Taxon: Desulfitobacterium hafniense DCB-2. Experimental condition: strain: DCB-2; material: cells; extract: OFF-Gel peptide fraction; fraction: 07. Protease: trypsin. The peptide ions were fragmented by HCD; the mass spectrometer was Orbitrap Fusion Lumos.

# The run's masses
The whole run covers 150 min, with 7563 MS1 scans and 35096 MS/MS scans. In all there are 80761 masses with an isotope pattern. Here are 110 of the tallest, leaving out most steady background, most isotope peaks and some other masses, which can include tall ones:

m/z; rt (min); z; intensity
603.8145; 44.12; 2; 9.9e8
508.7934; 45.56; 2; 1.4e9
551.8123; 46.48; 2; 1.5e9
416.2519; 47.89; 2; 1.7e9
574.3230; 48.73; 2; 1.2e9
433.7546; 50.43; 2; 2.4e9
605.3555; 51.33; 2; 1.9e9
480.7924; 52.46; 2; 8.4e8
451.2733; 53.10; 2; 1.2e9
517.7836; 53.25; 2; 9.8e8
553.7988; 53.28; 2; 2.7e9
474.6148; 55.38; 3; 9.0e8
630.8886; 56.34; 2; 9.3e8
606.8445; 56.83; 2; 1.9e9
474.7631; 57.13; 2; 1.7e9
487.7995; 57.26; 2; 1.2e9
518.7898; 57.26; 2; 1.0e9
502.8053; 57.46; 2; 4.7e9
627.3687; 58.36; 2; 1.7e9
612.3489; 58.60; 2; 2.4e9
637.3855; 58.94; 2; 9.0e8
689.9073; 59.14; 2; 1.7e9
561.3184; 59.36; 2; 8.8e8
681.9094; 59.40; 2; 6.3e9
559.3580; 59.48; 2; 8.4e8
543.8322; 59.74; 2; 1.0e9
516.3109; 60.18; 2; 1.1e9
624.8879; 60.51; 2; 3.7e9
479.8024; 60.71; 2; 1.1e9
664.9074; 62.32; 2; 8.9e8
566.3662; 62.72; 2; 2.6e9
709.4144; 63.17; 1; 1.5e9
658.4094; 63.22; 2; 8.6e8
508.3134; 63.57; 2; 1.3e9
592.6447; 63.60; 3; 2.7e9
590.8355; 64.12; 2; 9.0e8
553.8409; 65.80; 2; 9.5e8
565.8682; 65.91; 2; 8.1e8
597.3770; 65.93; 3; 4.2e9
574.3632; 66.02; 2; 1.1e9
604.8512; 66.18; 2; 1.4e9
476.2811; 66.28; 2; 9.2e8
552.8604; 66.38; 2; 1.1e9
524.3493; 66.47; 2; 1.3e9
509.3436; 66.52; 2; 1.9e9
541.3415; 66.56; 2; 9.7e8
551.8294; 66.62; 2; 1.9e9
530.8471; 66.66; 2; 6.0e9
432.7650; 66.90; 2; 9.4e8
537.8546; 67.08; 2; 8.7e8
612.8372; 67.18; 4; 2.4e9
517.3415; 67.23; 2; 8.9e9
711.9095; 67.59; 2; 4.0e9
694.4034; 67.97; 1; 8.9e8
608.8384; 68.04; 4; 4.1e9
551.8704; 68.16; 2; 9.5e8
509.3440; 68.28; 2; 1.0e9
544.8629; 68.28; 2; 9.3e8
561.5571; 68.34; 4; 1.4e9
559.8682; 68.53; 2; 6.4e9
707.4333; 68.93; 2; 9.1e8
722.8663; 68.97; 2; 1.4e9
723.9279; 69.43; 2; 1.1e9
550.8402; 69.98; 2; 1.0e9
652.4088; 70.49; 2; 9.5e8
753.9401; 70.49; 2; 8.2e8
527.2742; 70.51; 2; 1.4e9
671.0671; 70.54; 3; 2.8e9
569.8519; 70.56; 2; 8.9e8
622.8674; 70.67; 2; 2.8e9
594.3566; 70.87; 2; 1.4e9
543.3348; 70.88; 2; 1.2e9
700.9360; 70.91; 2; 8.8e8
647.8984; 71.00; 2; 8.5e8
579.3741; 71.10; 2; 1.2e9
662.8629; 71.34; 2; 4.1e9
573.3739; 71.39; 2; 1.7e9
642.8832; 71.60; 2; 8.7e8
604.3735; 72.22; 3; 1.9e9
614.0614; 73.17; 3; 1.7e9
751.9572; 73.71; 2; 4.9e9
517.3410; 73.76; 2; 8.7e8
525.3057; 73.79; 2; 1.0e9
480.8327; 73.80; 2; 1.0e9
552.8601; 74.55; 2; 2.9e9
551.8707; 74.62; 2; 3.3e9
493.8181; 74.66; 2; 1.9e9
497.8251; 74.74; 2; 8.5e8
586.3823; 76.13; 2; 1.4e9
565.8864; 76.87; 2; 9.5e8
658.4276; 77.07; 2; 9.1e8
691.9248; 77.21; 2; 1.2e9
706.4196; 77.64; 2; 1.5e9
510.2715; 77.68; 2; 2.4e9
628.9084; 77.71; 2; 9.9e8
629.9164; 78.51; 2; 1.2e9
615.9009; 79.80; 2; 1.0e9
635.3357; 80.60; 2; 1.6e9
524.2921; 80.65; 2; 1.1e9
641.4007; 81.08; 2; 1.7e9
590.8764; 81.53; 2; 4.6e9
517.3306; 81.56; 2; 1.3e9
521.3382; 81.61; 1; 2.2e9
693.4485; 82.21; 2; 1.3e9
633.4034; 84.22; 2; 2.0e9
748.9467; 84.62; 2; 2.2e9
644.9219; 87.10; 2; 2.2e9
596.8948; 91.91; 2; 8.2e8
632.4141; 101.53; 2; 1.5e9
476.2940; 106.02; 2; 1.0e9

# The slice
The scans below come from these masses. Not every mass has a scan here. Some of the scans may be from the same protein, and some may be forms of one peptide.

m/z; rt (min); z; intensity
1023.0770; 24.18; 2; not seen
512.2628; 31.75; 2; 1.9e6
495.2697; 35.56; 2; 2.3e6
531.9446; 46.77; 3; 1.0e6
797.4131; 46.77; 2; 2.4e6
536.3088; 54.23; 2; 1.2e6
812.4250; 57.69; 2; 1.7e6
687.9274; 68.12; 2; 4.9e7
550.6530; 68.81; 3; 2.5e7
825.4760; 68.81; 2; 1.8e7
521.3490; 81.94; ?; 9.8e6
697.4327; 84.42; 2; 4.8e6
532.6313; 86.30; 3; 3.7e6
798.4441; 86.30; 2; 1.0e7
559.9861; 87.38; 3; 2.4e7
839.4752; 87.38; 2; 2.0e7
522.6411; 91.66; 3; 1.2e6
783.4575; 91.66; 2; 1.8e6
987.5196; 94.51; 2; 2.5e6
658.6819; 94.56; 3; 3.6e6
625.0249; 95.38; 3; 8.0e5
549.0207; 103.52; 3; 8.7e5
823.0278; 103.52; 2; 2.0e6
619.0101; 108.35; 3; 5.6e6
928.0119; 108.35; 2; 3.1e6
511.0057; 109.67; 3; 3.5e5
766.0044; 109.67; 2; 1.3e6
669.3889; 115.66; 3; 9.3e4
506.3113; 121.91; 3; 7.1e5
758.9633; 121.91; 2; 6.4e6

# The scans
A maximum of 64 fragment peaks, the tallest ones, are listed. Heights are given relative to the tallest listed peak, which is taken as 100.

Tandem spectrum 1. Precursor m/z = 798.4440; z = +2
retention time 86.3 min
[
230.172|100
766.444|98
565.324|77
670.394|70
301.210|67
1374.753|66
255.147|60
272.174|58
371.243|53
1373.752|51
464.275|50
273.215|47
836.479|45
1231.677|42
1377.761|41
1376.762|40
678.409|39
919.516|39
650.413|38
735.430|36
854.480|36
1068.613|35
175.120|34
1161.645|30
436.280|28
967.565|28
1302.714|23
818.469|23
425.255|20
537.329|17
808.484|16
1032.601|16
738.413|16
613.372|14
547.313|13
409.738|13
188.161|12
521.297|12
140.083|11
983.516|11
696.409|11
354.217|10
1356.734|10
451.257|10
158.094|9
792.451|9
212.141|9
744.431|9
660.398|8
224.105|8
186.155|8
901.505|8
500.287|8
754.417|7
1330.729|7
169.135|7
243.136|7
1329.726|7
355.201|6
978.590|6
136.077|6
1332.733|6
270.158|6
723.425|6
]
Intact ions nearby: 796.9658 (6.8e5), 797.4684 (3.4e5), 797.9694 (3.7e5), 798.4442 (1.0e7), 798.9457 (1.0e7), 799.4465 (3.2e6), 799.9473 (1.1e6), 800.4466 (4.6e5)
Interpretation: (tmt)-AYTIGTM(ox)IEVPR
P(correct): 99%
Peak labels: 230.172 (whole tag); 766.444 (parent-CH4SO 2+); 565.324 (b3); 301.210 (b1); 255.147 (y2-NH3); 272.174 (y2); 371.243 (y3); 464.275 (b2); 273.215 (a1); 836.479 (b6); 1231.677 (y11-CH4SO); 678.409 (b4); 919.516 (b7-CH4SO); 650.413 (a4); 735.430 (b5); 854.480 (y8-CH4SO); 1068.613 (y10-CH4SO); 175.120 (y1); 1161.645 (b9-CH4SO); 436.280 (a2); 967.565 (y9-CH4SO); 818.469 (b6-H2O); 537.329 (a3); 808.484 (a6); 1032.601 (b8-CH4SO); 613.372 (y5); 547.313 (b3-H2O); 983.516 (b7); 696.409 (y6-CH4SO); 354.217 (y3-NH3); 158.094 (y1-NH3); 660.398 (b4-H2O); 500.287 (y4); 243.136 (IE internal); 136.077 (imm Y)

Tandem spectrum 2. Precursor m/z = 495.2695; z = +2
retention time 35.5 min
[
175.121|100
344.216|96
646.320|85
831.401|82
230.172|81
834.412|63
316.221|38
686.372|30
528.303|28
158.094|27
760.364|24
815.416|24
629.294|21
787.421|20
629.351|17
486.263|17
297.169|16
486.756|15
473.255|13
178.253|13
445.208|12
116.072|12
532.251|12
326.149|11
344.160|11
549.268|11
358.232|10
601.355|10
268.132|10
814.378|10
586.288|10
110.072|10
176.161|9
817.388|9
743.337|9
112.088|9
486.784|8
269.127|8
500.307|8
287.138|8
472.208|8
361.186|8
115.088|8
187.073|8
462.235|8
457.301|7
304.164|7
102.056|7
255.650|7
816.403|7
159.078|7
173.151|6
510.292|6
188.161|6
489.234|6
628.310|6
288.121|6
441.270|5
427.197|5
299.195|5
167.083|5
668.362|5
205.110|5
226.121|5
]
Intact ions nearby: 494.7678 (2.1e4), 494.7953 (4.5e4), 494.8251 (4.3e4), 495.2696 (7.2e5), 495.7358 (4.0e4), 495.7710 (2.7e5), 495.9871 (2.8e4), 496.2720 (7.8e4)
Interpretation: (tmt)-NPSTGER
P(correct): 99%
Peak labels: 175.121 (y1); 344.216 (b1); 646.320 (y6); 230.172 (whole tag); 316.221 (a1); 686.372 (b5); 528.303 (b3); 158.094 (y1-NH3); 815.416 (b6); 629.294 (y6-NH3); 787.421 (a6); 629.351 (b4); 486.263 (parent-H2O 2+); 486.756 (parent-NH3 2+); 445.208 (y4-NH3); 344.160 (y3-NH3); 549.268 (y5); 601.355 (a4); 112.088 (imm R-NH3); 500.307 (a3); 287.138 (y2-NH3); 472.208 (PSTGE internal); 361.186 (y3); 187.073 (GE internal); 462.235 (y4); 304.164 (y2); 102.056 (imm E); 159.078 (TG internal); 510.292 (b3-H2O); 628.310 (y6-H2O); 288.121 (TGE internal); 441.270 (b2); 668.362 (b5-H2O)

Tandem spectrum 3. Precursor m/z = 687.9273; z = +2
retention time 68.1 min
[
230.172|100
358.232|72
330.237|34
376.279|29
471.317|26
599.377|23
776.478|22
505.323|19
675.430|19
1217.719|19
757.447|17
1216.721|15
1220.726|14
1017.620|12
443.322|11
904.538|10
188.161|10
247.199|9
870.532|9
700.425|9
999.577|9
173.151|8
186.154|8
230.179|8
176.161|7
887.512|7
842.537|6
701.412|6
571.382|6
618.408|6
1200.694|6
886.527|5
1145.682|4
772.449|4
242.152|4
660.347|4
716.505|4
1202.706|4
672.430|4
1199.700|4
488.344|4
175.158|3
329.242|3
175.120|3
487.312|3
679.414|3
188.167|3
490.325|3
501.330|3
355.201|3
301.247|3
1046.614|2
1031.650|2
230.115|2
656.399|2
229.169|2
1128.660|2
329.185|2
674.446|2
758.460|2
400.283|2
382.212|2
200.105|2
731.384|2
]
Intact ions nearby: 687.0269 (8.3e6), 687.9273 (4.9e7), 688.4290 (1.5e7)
Interpretation: (tmt)-QIQTGIEK(tmt)
P(correct): 99%
Peak labels: 230.172 (whole tag); 358.232 (b1); 330.237 (a1); 376.279 (y1); 471.317 (b2); 599.377 (b3); 776.478 (y5); 505.323 (y2); 675.430 (y4); 757.447 (b5); 1017.620 (y7); 443.322 (a2); 904.538 (y6); 870.532 (b6); 700.425 (b4); 999.577 (b7); 887.512 (y6-NH3); 842.537 (a6); 571.382 (a3); 618.408 (y3); 886.527 (y6-H2O); 242.152 (IQ internal); 672.430 (a4); 487.312 (y2-H2O); 679.414 (parent-NH3 2+); 230.115 (QT internal)

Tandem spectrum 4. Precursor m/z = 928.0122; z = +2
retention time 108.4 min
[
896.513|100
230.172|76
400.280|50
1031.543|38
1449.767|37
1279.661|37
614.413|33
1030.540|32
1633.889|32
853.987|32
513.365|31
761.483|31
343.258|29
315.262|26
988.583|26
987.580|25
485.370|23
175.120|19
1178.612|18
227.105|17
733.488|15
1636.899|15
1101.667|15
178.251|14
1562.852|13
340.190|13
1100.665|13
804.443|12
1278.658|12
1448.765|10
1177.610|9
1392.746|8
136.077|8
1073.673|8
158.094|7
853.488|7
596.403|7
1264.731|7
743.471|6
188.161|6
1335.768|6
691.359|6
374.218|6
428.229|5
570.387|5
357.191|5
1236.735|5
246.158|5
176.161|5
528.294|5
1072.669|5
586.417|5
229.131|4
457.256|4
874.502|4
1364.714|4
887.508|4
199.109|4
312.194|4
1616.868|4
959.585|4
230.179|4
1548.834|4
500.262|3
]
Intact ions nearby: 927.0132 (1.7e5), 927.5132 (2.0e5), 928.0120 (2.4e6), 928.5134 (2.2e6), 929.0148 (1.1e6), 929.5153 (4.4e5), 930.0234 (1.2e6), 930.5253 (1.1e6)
Interpretation: (tmt)-LGITFPEIYAM(ox)QAR
P(correct): 99%
Peak labels: 230.172 (whole tag); 400.280 (b2); 1031.543 (y9-CH4SO isotope); 614.413 (b4); 1030.540 (y9-CH4SO); 513.365 (b3); 761.483 (b5); 343.258 (b1); 315.262 (a1); 988.583 (b7 isotope); 987.580 (b7); 485.370 (a3); 175.120 (y1); 733.488 (a5); 1101.667 (b8 isotope); 340.190 (PEI internal); 1100.665 (b8); 804.443 (y7-CH4SO); 1278.658 (y11-CH4SO); 1448.765 (y13-CH4SO); 1177.610 (y10-CH4SO); 136.077 (imm Y); 158.094 (y1-NH3); 596.403 (b4-H2O); 743.471 (b5-H2O); 691.359 (y6-CH4SO); 374.218 (y3); 357.191 (y3-NH3); 246.158 (y2); 528.294 (y5-CH4SO); 1072.669 (a8); 586.417 (a4); 229.131 (y2-NH3); 457.256 (y4-CH4SO); 959.585 (a7)

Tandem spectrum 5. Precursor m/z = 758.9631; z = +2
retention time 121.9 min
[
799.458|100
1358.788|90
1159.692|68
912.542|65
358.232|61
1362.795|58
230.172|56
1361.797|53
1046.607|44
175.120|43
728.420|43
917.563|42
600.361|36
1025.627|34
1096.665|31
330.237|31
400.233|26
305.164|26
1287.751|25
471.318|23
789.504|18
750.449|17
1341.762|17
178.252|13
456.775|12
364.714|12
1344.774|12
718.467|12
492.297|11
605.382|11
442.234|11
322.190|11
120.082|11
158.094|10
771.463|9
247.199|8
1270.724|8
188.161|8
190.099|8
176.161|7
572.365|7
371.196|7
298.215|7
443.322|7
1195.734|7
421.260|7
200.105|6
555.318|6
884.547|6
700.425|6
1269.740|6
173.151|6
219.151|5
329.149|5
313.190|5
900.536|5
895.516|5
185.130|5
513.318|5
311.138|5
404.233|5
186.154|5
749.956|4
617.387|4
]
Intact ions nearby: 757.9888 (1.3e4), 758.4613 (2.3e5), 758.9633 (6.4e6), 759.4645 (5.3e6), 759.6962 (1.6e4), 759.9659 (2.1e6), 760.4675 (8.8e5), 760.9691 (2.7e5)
Interpretation: (tmt)-QLEQAILAVFR
P(correct): 99%
Peak labels: 799.458 (b5); 1159.692 (y10); 912.542 (b6); 358.232 (b1); 230.172 (whole tag); 1046.607 (y9); 175.120 (y1); 728.420 (b4); 917.563 (y8); 600.361 (b3); 1025.627 (b7); 1096.665 (b8); 330.237 (a1); 305.164 (y2-NH3); 471.318 (b2); 789.504 (y7); 750.449 (parent-NH3 2+); 718.467 (y6); 492.297 (y4); 605.382 (y5); 442.234 (LEQA internal); 322.190 (y2); 120.082 (imm F); 158.094 (y1-NH3); 771.463 (a5); 572.365 (a3); 371.196 (LEQ internal); 298.215 (AIL internal); 443.322 (a2); 1195.734 (b9); 421.260 (y3); 200.105 (QA internal); 884.547 (a6); 700.425 (a4); 329.149 (EQA internal); 313.190 (QAI internal); 900.536 (y8-NH3); 895.516 (b6-NH3); 185.130 (AI internal); 311.138 (EQA-H2O internal); 404.233 (y3-NH3); 749.956 (parent-H2O 2+)

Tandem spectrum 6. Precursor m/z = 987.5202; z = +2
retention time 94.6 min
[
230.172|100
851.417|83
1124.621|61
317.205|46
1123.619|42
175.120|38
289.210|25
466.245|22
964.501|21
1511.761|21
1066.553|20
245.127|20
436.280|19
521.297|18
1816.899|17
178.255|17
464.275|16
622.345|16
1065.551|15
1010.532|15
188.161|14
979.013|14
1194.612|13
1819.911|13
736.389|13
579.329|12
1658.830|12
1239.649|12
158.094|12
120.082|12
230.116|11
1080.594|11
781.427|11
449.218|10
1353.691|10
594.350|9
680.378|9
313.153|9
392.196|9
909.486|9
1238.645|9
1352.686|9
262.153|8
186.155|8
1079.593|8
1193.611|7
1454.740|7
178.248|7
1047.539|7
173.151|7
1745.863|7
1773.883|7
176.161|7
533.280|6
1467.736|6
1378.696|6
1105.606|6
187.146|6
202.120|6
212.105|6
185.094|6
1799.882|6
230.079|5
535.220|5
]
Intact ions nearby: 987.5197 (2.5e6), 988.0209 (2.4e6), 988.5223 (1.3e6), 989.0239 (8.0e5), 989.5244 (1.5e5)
Interpretation: (tmt)-SFGTNDLTQTTLGFSR
P(correct): 99%
Peak labels: 230.172 (whole tag); 851.417 (b6); 317.205 (b1); 1123.619 (y10); 175.120 (y1); 289.210 (a1); 466.245 (y4); 964.501 (b7); 245.127 (y2-NH3); 436.280 (a2); 521.297 (b3); 464.275 (b2); 622.345 (b4); 1065.551 (b8); 1010.532 (y9); 979.013 (parent-NH3 2+); 736.389 (b5); 579.329 (y5); 1239.649 (y11 isotope); 158.094 (y1-NH3); 120.082 (imm F); 230.116 (TQ internal); 781.427 (y7); 449.218 (y4-NH3); 1353.691 (y12 isotope); 594.350 (a4); 680.378 (y6); 392.196 (y3-NH3); 909.486 (y8); 1238.645 (y11); 1352.686 (y12); 262.153 (y2); 1193.611 (b9); 1047.539 (b8-H2O); 1105.606 (y10-H2O); 202.120 (TQ-CO internal); 212.105 (TQ-H2O internal); 230.079 (ND internal)

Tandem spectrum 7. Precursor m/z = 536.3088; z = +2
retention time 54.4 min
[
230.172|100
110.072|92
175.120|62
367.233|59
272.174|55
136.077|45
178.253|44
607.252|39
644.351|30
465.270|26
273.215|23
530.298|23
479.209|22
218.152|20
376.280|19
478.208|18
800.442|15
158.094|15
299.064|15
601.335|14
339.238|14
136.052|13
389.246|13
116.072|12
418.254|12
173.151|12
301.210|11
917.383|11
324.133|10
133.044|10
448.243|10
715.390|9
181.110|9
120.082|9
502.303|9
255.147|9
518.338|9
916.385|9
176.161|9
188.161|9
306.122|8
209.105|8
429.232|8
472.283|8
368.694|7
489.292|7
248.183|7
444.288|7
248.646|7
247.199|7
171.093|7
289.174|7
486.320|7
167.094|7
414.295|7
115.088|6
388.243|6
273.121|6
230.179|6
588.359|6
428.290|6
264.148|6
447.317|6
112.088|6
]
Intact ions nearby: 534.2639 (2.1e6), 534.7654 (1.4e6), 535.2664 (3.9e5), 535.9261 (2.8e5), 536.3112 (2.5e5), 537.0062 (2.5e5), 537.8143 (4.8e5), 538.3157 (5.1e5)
Interpretation: (tmt)-AISSPDPR
P(correct): 65%
Close rivals: something unlisted (35%)
Peak labels: 230.172 (whole tag); 175.120 (y1); 272.174 (y2); 273.215 (a1); 800.442 (b6); 158.094 (y1-NH3); 301.210 (b1); 255.147 (y2-NH3); 414.295 (b2); 588.359 (b4); 112.088 (imm R-NH3)

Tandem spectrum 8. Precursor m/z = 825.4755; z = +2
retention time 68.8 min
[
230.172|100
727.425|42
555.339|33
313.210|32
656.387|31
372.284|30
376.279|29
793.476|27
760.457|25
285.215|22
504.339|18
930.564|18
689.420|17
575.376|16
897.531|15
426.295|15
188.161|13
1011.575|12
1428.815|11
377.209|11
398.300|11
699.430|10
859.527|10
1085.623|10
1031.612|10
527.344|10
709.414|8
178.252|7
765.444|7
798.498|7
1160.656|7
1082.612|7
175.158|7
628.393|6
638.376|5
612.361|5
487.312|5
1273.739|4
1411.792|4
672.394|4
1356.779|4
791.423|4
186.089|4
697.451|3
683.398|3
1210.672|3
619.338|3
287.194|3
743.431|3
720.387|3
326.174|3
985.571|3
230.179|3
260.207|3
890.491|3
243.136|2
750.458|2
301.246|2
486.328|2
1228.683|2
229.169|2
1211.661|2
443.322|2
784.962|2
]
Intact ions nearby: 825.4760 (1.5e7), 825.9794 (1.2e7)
Interpretation: (tmt)-M(ox)IETAVANAQK(tmt)
P(correct): 99%
Peak labels: 230.172 (whole tag); 727.425 (b5-CH4SO); 555.339 (b3-CH4SO); 656.387 (b4-CH4SO); 376.279 (y1); 793.476 (parent-CH4SO 2+); 760.457 (y5); 504.339 (y2); 930.564 (y7); 689.420 (y4); 575.376 (y3); 897.531 (b7-CH4SO); 426.295 (b2-CH4SO); 1011.575 (b8-CH4SO); 377.209 (b1); 859.527 (y6); 1031.612 (y8); 1160.656 (y9); 1082.612 (b9-CH4SO); 487.312 (y2-NH3); 1273.739 (y10); 672.394 (y4-NH3); 791.423 (b5); 1210.672 (b10-CH4SO); 619.338 (b3); 743.431 (y5-NH3); 720.387 (b4); 890.491 (b6); 486.328 (y2-H2O)

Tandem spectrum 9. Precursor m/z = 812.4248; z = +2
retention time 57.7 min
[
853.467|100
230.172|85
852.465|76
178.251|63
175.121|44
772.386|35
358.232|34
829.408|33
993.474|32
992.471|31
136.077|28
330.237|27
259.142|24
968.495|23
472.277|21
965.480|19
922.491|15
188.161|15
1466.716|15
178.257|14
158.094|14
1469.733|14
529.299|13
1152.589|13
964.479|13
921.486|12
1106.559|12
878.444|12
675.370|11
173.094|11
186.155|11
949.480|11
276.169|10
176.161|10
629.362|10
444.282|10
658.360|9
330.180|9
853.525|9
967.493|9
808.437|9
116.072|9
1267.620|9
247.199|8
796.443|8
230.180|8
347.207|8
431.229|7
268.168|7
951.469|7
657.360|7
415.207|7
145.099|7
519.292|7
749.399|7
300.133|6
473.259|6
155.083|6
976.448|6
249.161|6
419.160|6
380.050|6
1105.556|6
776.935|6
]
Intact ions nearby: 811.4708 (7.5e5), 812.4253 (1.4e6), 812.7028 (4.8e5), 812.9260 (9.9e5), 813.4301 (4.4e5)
Interpretation: (tmt)-QNGQN(deam)GYIATATR
P(correct): 99%
Peak labels: 230.172 (whole tag); 852.465 (y8); 175.121 (y1); 772.386 (b5); 358.232 (b1); 829.408 (b6); 993.474 (b7 isotope); 992.471 (b7); 136.077 (imm Y); 330.237 (a1); 259.142 (y2-NH3); 472.277 (b2); 158.094 (y1-NH3); 529.299 (b3); 964.479 (a7); 173.094 (AT internal); 949.480 (y9-H2O); 276.169 (y2); 629.362 (a4); 444.282 (a2); 330.180 (y3-NH3); 967.493 (y9); 347.207 (y3); 431.229 (y4-NH3); 657.360 (b4); 145.099 (AT-CO internal); 519.292 (y5); 300.133 (NGQ internal); 155.083 (AT-H2O internal); 1105.556 (b8)

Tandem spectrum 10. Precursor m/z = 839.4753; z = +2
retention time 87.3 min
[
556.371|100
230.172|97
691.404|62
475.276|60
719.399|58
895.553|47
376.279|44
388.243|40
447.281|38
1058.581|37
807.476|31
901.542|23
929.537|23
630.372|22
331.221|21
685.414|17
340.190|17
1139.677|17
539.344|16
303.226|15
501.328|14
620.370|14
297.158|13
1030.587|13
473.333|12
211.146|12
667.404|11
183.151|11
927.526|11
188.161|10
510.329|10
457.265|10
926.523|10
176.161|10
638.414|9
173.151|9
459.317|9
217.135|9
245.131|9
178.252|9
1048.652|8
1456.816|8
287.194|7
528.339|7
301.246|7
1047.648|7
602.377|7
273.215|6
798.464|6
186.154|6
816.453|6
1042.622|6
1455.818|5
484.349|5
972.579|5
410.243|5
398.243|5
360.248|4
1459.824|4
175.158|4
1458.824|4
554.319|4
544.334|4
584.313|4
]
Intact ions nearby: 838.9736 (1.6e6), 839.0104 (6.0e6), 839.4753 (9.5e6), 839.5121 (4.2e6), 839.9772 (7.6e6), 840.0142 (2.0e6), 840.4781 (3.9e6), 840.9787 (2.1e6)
Interpretation: (tmt)-TGSPFPLEPM(ox)K(tmt)
P(correct): 99%
Peak labels: 556.371 (y3-CH4SO); 230.172 (whole tag); 691.404 (a5); 475.276 (b3); 719.399 (b5); 895.553 (y6-CH4SO); 376.279 (y1); 388.243 (b2); 447.281 (a3); 1058.581 (b8); 807.476 (parent-CH4SO 2+); 901.542 (a7); 929.537 (b7); 331.221 (b1); 685.414 (y4-CH4SO); 340.190 (PLE internal); 1139.677 (y8-CH4SO); 303.226 (a1); 620.370 (y3); 1030.587 (a8); 457.265 (b3-H2O); 459.317 (y2-CH4SO); 816.453 (b6); 1042.622 (y7-CH4SO); 360.248 (a2); 554.319 (b4-H2O); 584.313 (PFPLE internal)

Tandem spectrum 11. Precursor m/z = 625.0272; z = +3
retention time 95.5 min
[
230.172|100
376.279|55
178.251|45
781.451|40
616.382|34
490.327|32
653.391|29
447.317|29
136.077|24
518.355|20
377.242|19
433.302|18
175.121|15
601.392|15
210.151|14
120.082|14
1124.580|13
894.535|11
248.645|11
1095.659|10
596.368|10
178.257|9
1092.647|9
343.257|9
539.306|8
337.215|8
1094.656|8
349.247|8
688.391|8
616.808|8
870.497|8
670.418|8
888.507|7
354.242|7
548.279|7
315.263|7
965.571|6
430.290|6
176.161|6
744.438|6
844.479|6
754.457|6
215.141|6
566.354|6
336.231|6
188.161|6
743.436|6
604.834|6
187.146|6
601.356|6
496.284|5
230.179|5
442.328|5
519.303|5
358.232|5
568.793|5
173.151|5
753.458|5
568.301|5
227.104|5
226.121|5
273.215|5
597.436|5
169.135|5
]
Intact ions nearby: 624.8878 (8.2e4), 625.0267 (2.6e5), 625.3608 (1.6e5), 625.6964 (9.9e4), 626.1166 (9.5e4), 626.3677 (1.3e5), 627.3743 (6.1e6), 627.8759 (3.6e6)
Interpretation: (tmt)-ISNGSVTIEFYGK(tmt)
P(correct): 99%
Peak labels: 230.172 (whole tag); 376.279 (y1); 136.077 (imm Y); 433.302 (y2); 120.082 (imm F); 596.368 (y3); 343.257 (b1); 688.391 (b5); 870.497 (b7-H2O); 888.507 (b7); 315.263 (a1); 430.290 (b2); 743.436 (y4); 601.356 (b4)

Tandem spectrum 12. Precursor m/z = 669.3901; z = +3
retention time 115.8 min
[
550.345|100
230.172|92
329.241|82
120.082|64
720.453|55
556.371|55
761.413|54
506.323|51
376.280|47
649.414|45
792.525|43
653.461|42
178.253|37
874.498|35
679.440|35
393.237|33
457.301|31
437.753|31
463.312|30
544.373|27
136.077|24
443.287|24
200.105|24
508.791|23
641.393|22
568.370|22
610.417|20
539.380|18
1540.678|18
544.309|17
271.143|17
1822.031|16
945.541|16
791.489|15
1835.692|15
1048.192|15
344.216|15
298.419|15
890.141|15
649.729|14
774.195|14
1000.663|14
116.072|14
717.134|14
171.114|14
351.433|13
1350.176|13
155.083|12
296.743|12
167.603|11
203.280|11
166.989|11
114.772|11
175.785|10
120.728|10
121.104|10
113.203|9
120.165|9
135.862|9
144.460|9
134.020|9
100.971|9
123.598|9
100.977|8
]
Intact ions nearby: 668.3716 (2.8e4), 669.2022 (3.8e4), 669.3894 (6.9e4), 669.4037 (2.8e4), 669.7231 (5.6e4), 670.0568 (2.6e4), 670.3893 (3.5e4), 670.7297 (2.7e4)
Interpretation: (tmt)-VPIAC(triox)LAAAQAAVSSK(tmt)
P(correct): 90%
Peak labels: 550.345 (y3); 230.172 (whole tag); 329.241 (b1); 720.453 (y5); 761.413 (b5); 376.280 (y1); 649.414 (y4); 874.498 (b6); 463.312 (y2); 610.417 (b4); 539.380 (b3); 271.143 (AAQ internal); 945.541 (b7); 791.489 (y6)

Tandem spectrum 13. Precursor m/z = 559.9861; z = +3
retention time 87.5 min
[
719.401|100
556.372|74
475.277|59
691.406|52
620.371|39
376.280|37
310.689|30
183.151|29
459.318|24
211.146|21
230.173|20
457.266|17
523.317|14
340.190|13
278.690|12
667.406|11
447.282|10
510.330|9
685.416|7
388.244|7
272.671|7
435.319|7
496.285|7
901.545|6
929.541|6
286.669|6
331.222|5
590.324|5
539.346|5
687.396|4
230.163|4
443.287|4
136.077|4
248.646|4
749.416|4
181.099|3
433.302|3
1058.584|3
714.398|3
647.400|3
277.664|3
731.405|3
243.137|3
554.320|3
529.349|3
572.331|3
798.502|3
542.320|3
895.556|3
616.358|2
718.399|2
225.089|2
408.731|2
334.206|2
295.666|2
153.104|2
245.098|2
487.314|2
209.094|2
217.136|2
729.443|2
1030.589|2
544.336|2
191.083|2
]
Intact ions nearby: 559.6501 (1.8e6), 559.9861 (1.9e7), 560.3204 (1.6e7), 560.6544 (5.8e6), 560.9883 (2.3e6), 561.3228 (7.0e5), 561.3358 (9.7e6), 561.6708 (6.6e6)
The same neutral mass as scan 10, in a different charge state and at about the same time. Recurring here: that scan's b1, b2, b3, b5, b7, b8, y1 and y3.
Interpretation: (tmt)-TGSPFPLEPM(ox)K(tmt)
P(correct): 99%
Peak labels: 719.401 (b5); 556.372 (y3-CH4SO); 475.277 (b3); 691.406 (a5); 620.371 (y3); 376.280 (y1); 310.689 (y3 2+); 183.151 (PL-CO internal); 459.318 (y2-CH4SO); 211.146 (PL internal); 230.173 (whole tag); 457.266 (b3-H2O); 523.317 (y2); 340.190 (PLE internal); 278.690 (y3-CH4SO 2+); 447.282 (a3); 685.416 (y4-CH4SO); 388.244 (b2); 901.545 (a7); 929.541 (b7); 331.222 (b1); 749.416 (y4); 1058.584 (b8); 731.405 (y4-H2O); 243.137 (LE internal); 554.320 (b4-H2O); 572.331 (b4); 798.502 (y5-CH4SO); 895.556 (y6-CH4SO); 245.098 (PM(ox) internal); 1030.589 (a8); 544.336 (a4)

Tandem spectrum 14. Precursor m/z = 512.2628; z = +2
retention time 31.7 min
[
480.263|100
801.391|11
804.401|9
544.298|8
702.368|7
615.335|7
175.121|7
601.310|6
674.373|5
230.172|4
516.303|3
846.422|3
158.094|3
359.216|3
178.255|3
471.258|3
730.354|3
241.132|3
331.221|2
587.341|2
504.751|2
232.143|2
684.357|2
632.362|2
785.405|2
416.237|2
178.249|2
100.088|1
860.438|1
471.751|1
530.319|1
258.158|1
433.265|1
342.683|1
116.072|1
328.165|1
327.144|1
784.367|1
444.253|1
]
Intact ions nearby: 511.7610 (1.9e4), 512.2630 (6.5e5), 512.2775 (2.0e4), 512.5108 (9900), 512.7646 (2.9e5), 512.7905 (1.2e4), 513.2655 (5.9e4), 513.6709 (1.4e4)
Interpretation: (tmt)-EGQASM(ox)R
P(correct): 99%
Peak labels: 480.263 (parent-CH4SO 2+); 544.298 (b3); 702.368 (b5); 615.335 (b4); 175.121 (y1); 601.310 (y6-CH4SO); 674.373 (a5); 230.172 (whole tag); 516.303 (a3); 158.094 (y1-NH3); 359.216 (b1); 331.221 (a1); 587.341 (a4); 684.357 (b5-H2O); 785.405 (b6-CH4SO); 416.237 (b2); 258.158 (y2-CH4SO)

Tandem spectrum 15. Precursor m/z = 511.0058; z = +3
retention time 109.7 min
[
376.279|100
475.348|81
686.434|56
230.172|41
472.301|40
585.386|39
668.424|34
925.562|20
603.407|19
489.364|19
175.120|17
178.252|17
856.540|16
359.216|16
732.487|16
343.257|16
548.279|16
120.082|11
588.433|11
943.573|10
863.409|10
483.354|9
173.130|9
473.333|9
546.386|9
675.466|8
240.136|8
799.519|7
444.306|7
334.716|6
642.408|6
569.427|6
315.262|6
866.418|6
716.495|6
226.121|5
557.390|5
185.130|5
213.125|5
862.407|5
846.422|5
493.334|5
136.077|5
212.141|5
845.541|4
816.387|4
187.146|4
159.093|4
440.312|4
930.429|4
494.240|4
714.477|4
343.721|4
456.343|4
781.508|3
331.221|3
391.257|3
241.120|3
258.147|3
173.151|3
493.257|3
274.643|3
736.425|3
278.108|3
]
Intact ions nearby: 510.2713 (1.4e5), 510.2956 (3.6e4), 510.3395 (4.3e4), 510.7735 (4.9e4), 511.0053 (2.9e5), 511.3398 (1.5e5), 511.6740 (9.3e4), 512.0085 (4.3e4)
Interpretation: (tmt)-ELITLGSLVK(tmt)
P(correct): 99%
Peak labels: 376.279 (y1); 475.348 (y2); 686.434 (b4); 230.172 (whole tag); 472.301 (b2); 585.386 (b3); 668.424 (b4-H2O); 925.562 (b7-H2O); 856.540 (b6); 359.216 (b1); 732.487 (y5); 588.433 (y3); 943.573 (b7); 675.466 (y4); 240.136 (LGS-H2O internal); 799.519 (b5); 444.306 (a2); 557.390 (a3); 714.477 (y5-H2O); 781.508 (b5-H2O); 331.221 (a1); 258.147 (LGS internal)

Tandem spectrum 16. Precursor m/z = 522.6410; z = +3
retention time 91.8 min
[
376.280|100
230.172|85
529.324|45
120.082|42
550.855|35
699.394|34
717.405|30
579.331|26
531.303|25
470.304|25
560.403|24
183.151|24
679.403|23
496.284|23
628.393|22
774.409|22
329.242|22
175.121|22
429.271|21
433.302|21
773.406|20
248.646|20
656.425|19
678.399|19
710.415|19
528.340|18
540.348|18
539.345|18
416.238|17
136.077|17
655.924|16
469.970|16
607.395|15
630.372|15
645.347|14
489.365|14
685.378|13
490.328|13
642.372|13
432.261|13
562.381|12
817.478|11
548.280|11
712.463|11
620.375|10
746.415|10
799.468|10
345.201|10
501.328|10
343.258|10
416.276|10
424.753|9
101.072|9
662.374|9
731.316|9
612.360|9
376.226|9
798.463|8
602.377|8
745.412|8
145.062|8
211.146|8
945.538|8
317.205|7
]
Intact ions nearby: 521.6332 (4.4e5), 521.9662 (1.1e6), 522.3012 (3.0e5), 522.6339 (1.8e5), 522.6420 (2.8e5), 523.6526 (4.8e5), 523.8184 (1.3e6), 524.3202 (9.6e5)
Interpretation: (tmt)-VSDNQLVFGSLR isolated at M+2
P(correct): 90%
Peak labels: 230.172 (whole tag); 120.082 (imm F); 579.331 (y5); 531.303 (b3); 679.403 (y6 isotope); 774.409 (b5 isotope); 329.242 (b1); 175.121 (y1); 773.406 (b5); 678.399 (y6); 645.347 (b4); 432.261 (y4); 746.415 (a5 isotope); 345.201 (y9 3+); 416.276 (b2); 101.072 (imm Q); 745.412 (a5)

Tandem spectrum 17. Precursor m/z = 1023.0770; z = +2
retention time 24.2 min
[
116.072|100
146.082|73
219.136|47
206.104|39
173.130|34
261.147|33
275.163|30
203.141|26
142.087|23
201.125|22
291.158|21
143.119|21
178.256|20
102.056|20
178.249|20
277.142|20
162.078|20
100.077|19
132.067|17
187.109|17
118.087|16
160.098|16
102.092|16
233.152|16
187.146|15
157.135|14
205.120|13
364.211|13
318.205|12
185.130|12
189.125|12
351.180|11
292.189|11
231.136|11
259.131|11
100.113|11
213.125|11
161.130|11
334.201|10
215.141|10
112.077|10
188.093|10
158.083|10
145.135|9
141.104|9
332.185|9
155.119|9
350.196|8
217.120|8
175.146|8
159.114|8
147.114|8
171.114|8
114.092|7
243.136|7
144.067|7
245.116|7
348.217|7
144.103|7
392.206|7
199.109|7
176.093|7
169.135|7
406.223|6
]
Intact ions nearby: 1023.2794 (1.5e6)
Interpretation: unassigned

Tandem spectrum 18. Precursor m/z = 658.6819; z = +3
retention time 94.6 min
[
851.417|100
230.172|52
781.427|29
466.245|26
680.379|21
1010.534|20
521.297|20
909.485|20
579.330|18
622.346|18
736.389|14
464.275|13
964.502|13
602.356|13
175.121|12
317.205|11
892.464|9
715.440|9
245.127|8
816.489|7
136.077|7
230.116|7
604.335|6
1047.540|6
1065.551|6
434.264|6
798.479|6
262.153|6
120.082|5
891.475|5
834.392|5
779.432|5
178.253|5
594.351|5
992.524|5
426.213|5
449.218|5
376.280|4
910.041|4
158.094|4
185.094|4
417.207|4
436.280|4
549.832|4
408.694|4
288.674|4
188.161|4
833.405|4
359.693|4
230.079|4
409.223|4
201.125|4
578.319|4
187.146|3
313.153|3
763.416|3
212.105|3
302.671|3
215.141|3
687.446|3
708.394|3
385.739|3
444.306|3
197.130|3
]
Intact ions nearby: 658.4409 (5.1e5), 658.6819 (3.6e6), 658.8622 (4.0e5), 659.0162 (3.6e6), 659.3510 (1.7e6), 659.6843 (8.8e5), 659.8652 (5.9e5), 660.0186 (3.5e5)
The same neutral mass as scan 6, at another charge and at about the same time. Recurring here: scan 6's y1, y2, y4, y5, y6, y7, y8 and y9.
Interpretation: (tmt)-SFGTNDLTQTTLGFSR
P(correct): 99%
Peak labels: 851.417 (b6); 230.172 (whole tag); 781.427 (y7); 466.245 (y4); 680.379 (y6); 1010.534 (y9); 521.297 (b3); 909.485 (y8); 579.330 (y5); 622.346 (b4); 736.389 (b5); 464.275 (b2); 964.502 (b7); 175.121 (y1); 317.205 (b1); 892.464 (y8-NH3); 245.127 (y2-NH3); 230.116 (TQ internal); 604.335 (b4-H2O); 1047.540 (b8-H2O); 1065.551 (b8); 262.153 (y2); 120.082 (imm F); 891.475 (y8-H2O); 834.392 (b6-NH3); 594.351 (a4); 992.524 (y9-H2O); 449.218 (y4-NH3); 158.094 (y1-NH3); 436.280 (a2); 833.405 (b6-H2O); 230.079 (ND internal); 409.223 (y3); 187.146 (LT-CO internal); 763.416 (y7-H2O); 212.105 (TQ-H2O internal); 215.141 (LT internal); 708.394 (a5); 197.130 (LT-H2O internal)

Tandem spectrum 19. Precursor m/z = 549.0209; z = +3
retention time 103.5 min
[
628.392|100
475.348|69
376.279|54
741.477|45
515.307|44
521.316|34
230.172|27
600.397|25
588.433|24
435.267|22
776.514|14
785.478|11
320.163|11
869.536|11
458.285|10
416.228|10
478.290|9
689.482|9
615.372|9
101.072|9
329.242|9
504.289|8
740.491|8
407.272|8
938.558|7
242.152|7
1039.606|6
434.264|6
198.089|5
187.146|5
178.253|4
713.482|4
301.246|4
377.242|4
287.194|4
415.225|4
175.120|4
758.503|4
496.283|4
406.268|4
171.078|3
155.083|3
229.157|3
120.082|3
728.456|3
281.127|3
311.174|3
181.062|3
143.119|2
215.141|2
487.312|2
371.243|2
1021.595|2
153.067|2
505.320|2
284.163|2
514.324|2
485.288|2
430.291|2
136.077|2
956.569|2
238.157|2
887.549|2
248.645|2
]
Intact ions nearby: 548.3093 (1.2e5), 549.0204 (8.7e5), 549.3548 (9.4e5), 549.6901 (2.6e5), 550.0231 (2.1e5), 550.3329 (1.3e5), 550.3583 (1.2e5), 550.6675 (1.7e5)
Interpretation: (tmt)-VEGILQSTLVK(tmt)
P(correct): 99%
Peak labels: 628.392 (b4); 475.348 (y2); 376.279 (y1); 741.477 (b5); 515.307 (b3); 230.172 (whole tag); 600.397 (a4); 588.433 (y3); 776.514 (y5); 869.536 (b6); 458.285 (b2); 689.482 (y4); 101.072 (imm Q); 329.242 (b1); 938.558 (b7-H2O); 242.152 (LQ internal); 1039.606 (b8-H2O); 187.146 (TL-CO internal); 713.482 (a5); 301.246 (a1); 758.503 (y5-H2O); 215.141 (TL internal); 487.312 (a3); 430.291 (a2); 956.569 (b7); 887.549 (y6-NH3)

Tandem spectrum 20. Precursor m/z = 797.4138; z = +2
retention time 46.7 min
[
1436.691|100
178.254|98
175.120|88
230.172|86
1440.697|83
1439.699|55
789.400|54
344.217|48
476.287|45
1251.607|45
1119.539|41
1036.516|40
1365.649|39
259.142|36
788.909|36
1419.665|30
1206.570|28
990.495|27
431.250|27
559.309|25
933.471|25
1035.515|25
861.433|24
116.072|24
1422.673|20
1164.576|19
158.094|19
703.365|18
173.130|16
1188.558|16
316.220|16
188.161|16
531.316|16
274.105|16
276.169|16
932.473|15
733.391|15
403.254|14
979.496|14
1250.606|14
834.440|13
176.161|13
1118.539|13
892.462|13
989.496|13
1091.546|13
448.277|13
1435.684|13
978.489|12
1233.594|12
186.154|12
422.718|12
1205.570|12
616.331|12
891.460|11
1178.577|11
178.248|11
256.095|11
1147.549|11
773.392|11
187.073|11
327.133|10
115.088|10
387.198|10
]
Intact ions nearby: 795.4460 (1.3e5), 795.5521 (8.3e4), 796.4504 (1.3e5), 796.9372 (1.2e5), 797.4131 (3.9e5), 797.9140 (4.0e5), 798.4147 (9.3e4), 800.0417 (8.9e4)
Interpretation: (tmt)-NSQGSSAAGESITR
P(correct): 99%
Peak labels: 175.120 (y1); 230.172 (whole tag); 344.217 (b1); 476.287 (y4); 259.142 (y2-NH3); 431.250 (b2); 559.309 (b3); 1035.515 (y11); 861.433 (b7); 158.094 (y1-NH3); 703.365 (b5); 316.220 (a1); 531.316 (a3); 274.105 (GES internal); 276.169 (y2); 932.473 (b8); 733.391 (y7); 403.254 (a2); 979.496 (y10 isotope); 1250.606 (y13); 1118.539 (b10); 989.496 (b9); 978.489 (y10); 1205.570 (b11); 616.331 (b4); 891.460 (y9); 256.095 (GES-H2O internal)

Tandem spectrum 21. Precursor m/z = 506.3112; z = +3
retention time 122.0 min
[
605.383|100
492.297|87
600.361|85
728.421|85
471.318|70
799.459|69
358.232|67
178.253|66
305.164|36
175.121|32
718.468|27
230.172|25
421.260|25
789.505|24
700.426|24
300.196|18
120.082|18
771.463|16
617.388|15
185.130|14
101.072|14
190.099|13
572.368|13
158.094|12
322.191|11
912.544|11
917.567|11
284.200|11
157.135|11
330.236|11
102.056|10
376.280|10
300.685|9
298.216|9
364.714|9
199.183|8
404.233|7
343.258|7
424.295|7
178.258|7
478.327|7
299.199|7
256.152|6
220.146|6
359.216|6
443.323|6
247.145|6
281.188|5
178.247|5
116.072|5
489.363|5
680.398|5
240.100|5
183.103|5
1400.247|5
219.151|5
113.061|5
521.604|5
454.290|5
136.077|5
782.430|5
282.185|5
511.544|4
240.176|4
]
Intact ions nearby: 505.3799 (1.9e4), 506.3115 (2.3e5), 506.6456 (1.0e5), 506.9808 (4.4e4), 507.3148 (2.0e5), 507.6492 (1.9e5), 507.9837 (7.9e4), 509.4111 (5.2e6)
Same neutral mass as scan 5, at another charge and at about the same time. Recurring here: scan 5's y1, y2, y3, y4, y5, y6, y7 and y8.
Interpretation: (tmt)-QLEQAILAVFR
P(correct): 99%
Peak labels: 605.383 (y5); 492.297 (y4); 600.361 (b3); 728.421 (b4); 471.318 (b2); 799.459 (b5); 358.232 (b1); 305.164 (y2-NH3); 175.121 (y1); 718.468 (y6); 230.172 (whole tag); 421.260 (y3); 789.505 (y7); 700.426 (a4); 120.082 (imm F); 771.463 (a5); 185.130 (AI internal); 101.072 (imm Q); 572.368 (a3); 158.094 (y1-NH3); 322.191 (y2); 912.544 (b6); 917.567 (y8); 284.200 (LAV internal); 157.135 (AI-CO internal); 330.236 (a1); 102.056 (imm E); 298.216 (AIL internal); 404.233 (y3-NH3); 443.323 (a2); 247.145 (VF internal); 219.151 (VF-CO internal); 454.290 (b2-NH3); 782.430 (b5-NH3)

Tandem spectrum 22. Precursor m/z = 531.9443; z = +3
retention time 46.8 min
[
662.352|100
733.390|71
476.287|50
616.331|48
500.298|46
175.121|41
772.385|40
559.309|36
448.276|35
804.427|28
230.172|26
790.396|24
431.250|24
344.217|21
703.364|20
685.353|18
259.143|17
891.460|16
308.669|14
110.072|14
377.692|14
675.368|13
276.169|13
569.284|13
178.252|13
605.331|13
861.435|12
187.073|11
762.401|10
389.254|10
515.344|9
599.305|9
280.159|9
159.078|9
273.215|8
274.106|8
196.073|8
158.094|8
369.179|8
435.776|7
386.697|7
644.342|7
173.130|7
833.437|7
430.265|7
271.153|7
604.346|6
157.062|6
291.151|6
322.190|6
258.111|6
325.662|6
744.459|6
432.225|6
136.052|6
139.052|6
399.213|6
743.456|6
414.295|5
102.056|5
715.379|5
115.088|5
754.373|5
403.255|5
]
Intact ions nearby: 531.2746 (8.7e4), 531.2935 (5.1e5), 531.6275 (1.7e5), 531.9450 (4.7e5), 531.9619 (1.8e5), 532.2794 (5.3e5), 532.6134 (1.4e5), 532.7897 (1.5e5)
Same neutral mass as scan 20, at another charge and at about the same time. The peaks in common include scan 20's b4, b5, b7, y1, y2, y4, y7 and y9.
Interpretation: (tmt)-NSQGSSAAGESITR
P(correct): 99%
Peak labels: 662.352 (y6); 733.390 (y7); 476.287 (y4); 616.331 (b4); 175.121 (y1); 772.385 (b6-H2O); 559.309 (b3); 804.427 (y8); 230.172 (whole tag); 790.396 (b6); 431.250 (b2); 344.217 (b1); 703.364 (b5); 685.353 (b5-H2O); 259.143 (y2-NH3); 891.460 (y9); 675.368 (a5); 276.169 (y2); 605.331 (y5); 861.435 (b7); 187.073 (GE internal); 762.401 (a6); 389.254 (y3); 599.305 (b4-NH3); 159.078 (SA internal); 274.106 (GES internal); 158.094 (y1-NH3); 644.342 (y6-H2O); 833.437 (a7); 258.111 (AGE internal); 102.056 (imm E); 715.379 (y7-H2O); 403.255 (a2)

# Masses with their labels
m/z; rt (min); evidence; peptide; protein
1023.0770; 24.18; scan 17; unassigned; -
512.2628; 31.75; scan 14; (tmt)-EGQASM(ox)R; Pyruvate, phosphate dikinase (B8FUI7)
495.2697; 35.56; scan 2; (tmt)-NPSTGER; Pyruvate, phosphate dikinase (B8FUI7)
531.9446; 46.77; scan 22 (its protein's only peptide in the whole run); (tmt)-NSQGSSAAGESITR; Major facilitator superfamily MFS_1 (B8FPA4) (rests on one peptide)
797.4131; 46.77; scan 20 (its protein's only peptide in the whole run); (tmt)-NSQGSSAAGESITR; Major facilitator superfamily MFS_1 (B8FPA4) (rests on one peptide)
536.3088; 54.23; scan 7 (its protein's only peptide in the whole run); (tmt)-AISSPDPR (uncertain); Uncharacterized protein (B8G1M4), if the peptide is right (rests on one peptide)
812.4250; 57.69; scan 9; (tmt)-QNGQN(deam)GYIATATR; VanW family protein (B8FVP0)
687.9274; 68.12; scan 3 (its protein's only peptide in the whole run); (tmt)-QIQTGIEK(tmt); Cobalamin B12-binding domain protein (B8FPC9) (rests on one peptide)
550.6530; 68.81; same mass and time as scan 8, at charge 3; (tmt)-M(ox)IETAVANAQK(tmt); Methyltransferase type 11 (B8G0Y2)
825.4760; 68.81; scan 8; (tmt)-M(ox)IETAVANAQK(tmt); Methyltransferase type 11 (B8G0Y2)
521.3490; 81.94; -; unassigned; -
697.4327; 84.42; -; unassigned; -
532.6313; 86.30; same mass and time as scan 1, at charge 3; (tmt)-AYTIGTM(ox)IEVPR; Pyruvate, phosphate dikinase (B8FUI7)
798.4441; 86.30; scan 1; (tmt)-AYTIGTM(ox)IEVPR; Pyruvate, phosphate dikinase (B8FUI7)
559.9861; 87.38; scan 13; (tmt)-TGSPFPLEPM(ox)K(tmt); Pyruvate, phosphate dikinase (B8FUI7)
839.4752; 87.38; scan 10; (tmt)-TGSPFPLEPM(ox)K(tmt); Pyruvate, phosphate dikinase (B8FUI7)
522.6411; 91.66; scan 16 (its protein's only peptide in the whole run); (tmt)-VSDNQLVFGSLR isolated at M+2; Uncharacterized protein (B8FRG6) (rests on one peptide)
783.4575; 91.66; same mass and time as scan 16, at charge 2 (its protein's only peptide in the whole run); (tmt)-VSDNQLVFGSLR isolated at M+2; Uncharacterized protein (B8FRG6) (rests on one peptide)
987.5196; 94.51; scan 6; (tmt)-SFGTNDLTQTTLGFSR; Pyruvate, phosphate dikinase (B8FUI7)
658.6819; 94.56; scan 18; (tmt)-SFGTNDLTQTTLGFSR; Pyruvate, phosphate dikinase (B8FUI7)
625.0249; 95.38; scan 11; (tmt)-ISNGSVTIEFYGK(tmt); VanW family protein (B8FVP0)
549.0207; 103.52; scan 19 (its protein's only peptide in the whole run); (tmt)-VEGILQSTLVK(tmt); VWA containing CoxE family protein (B8FT74) (rests on one peptide)
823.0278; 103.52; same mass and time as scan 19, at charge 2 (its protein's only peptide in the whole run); (tmt)-VEGILQSTLVK(tmt); VWA containing CoxE family protein (B8FT74) (rests on one peptide)
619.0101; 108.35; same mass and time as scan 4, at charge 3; (tmt)-LGITFPEIYAM(ox)QAR; Pyruvate, phosphate dikinase (B8FUI7)
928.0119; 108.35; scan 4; (tmt)-LGITFPEIYAM(ox)QAR; Pyruvate, phosphate dikinase (B8FUI7)
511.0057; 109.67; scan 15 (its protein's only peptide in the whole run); (tmt)-ELITLGSLVK(tmt); thiC (rests on one peptide)
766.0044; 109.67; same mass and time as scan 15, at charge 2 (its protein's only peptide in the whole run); (tmt)-ELITLGSLVK(tmt); thiC (rests on one peptide)
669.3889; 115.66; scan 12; (tmt)-VPIAC(triox)LAAAQAAVSSK(tmt); Pyruvate, phosphate dikinase (B8FUI7)
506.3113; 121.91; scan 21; (tmt)-QLEQAILAVFR; Pyruvate, phosphate dikinase (B8FUI7)
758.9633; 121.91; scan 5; (tmt)-QLEQAILAVFR; Pyruvate, phosphate dikinase (B8FUI7)

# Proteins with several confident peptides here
- Scans 1, 2, 4, 5, 6, 10, 12, 13, 14, 18 and 21: 8 peptides of Pyruvate, phosphate dikinase (Dhaf_4251, B8FUI7). These scans cover residues 11-17, 192-213, 260-266, 675-688, 742-753, 769-784 and 865-880 of its 882 residues.
- Scans 9 and 11: 2 peptides of VanW family protein (Dhaf_4437, B8FVP0). These scans cover residues 352-364 and 402-414 of its 503 residues.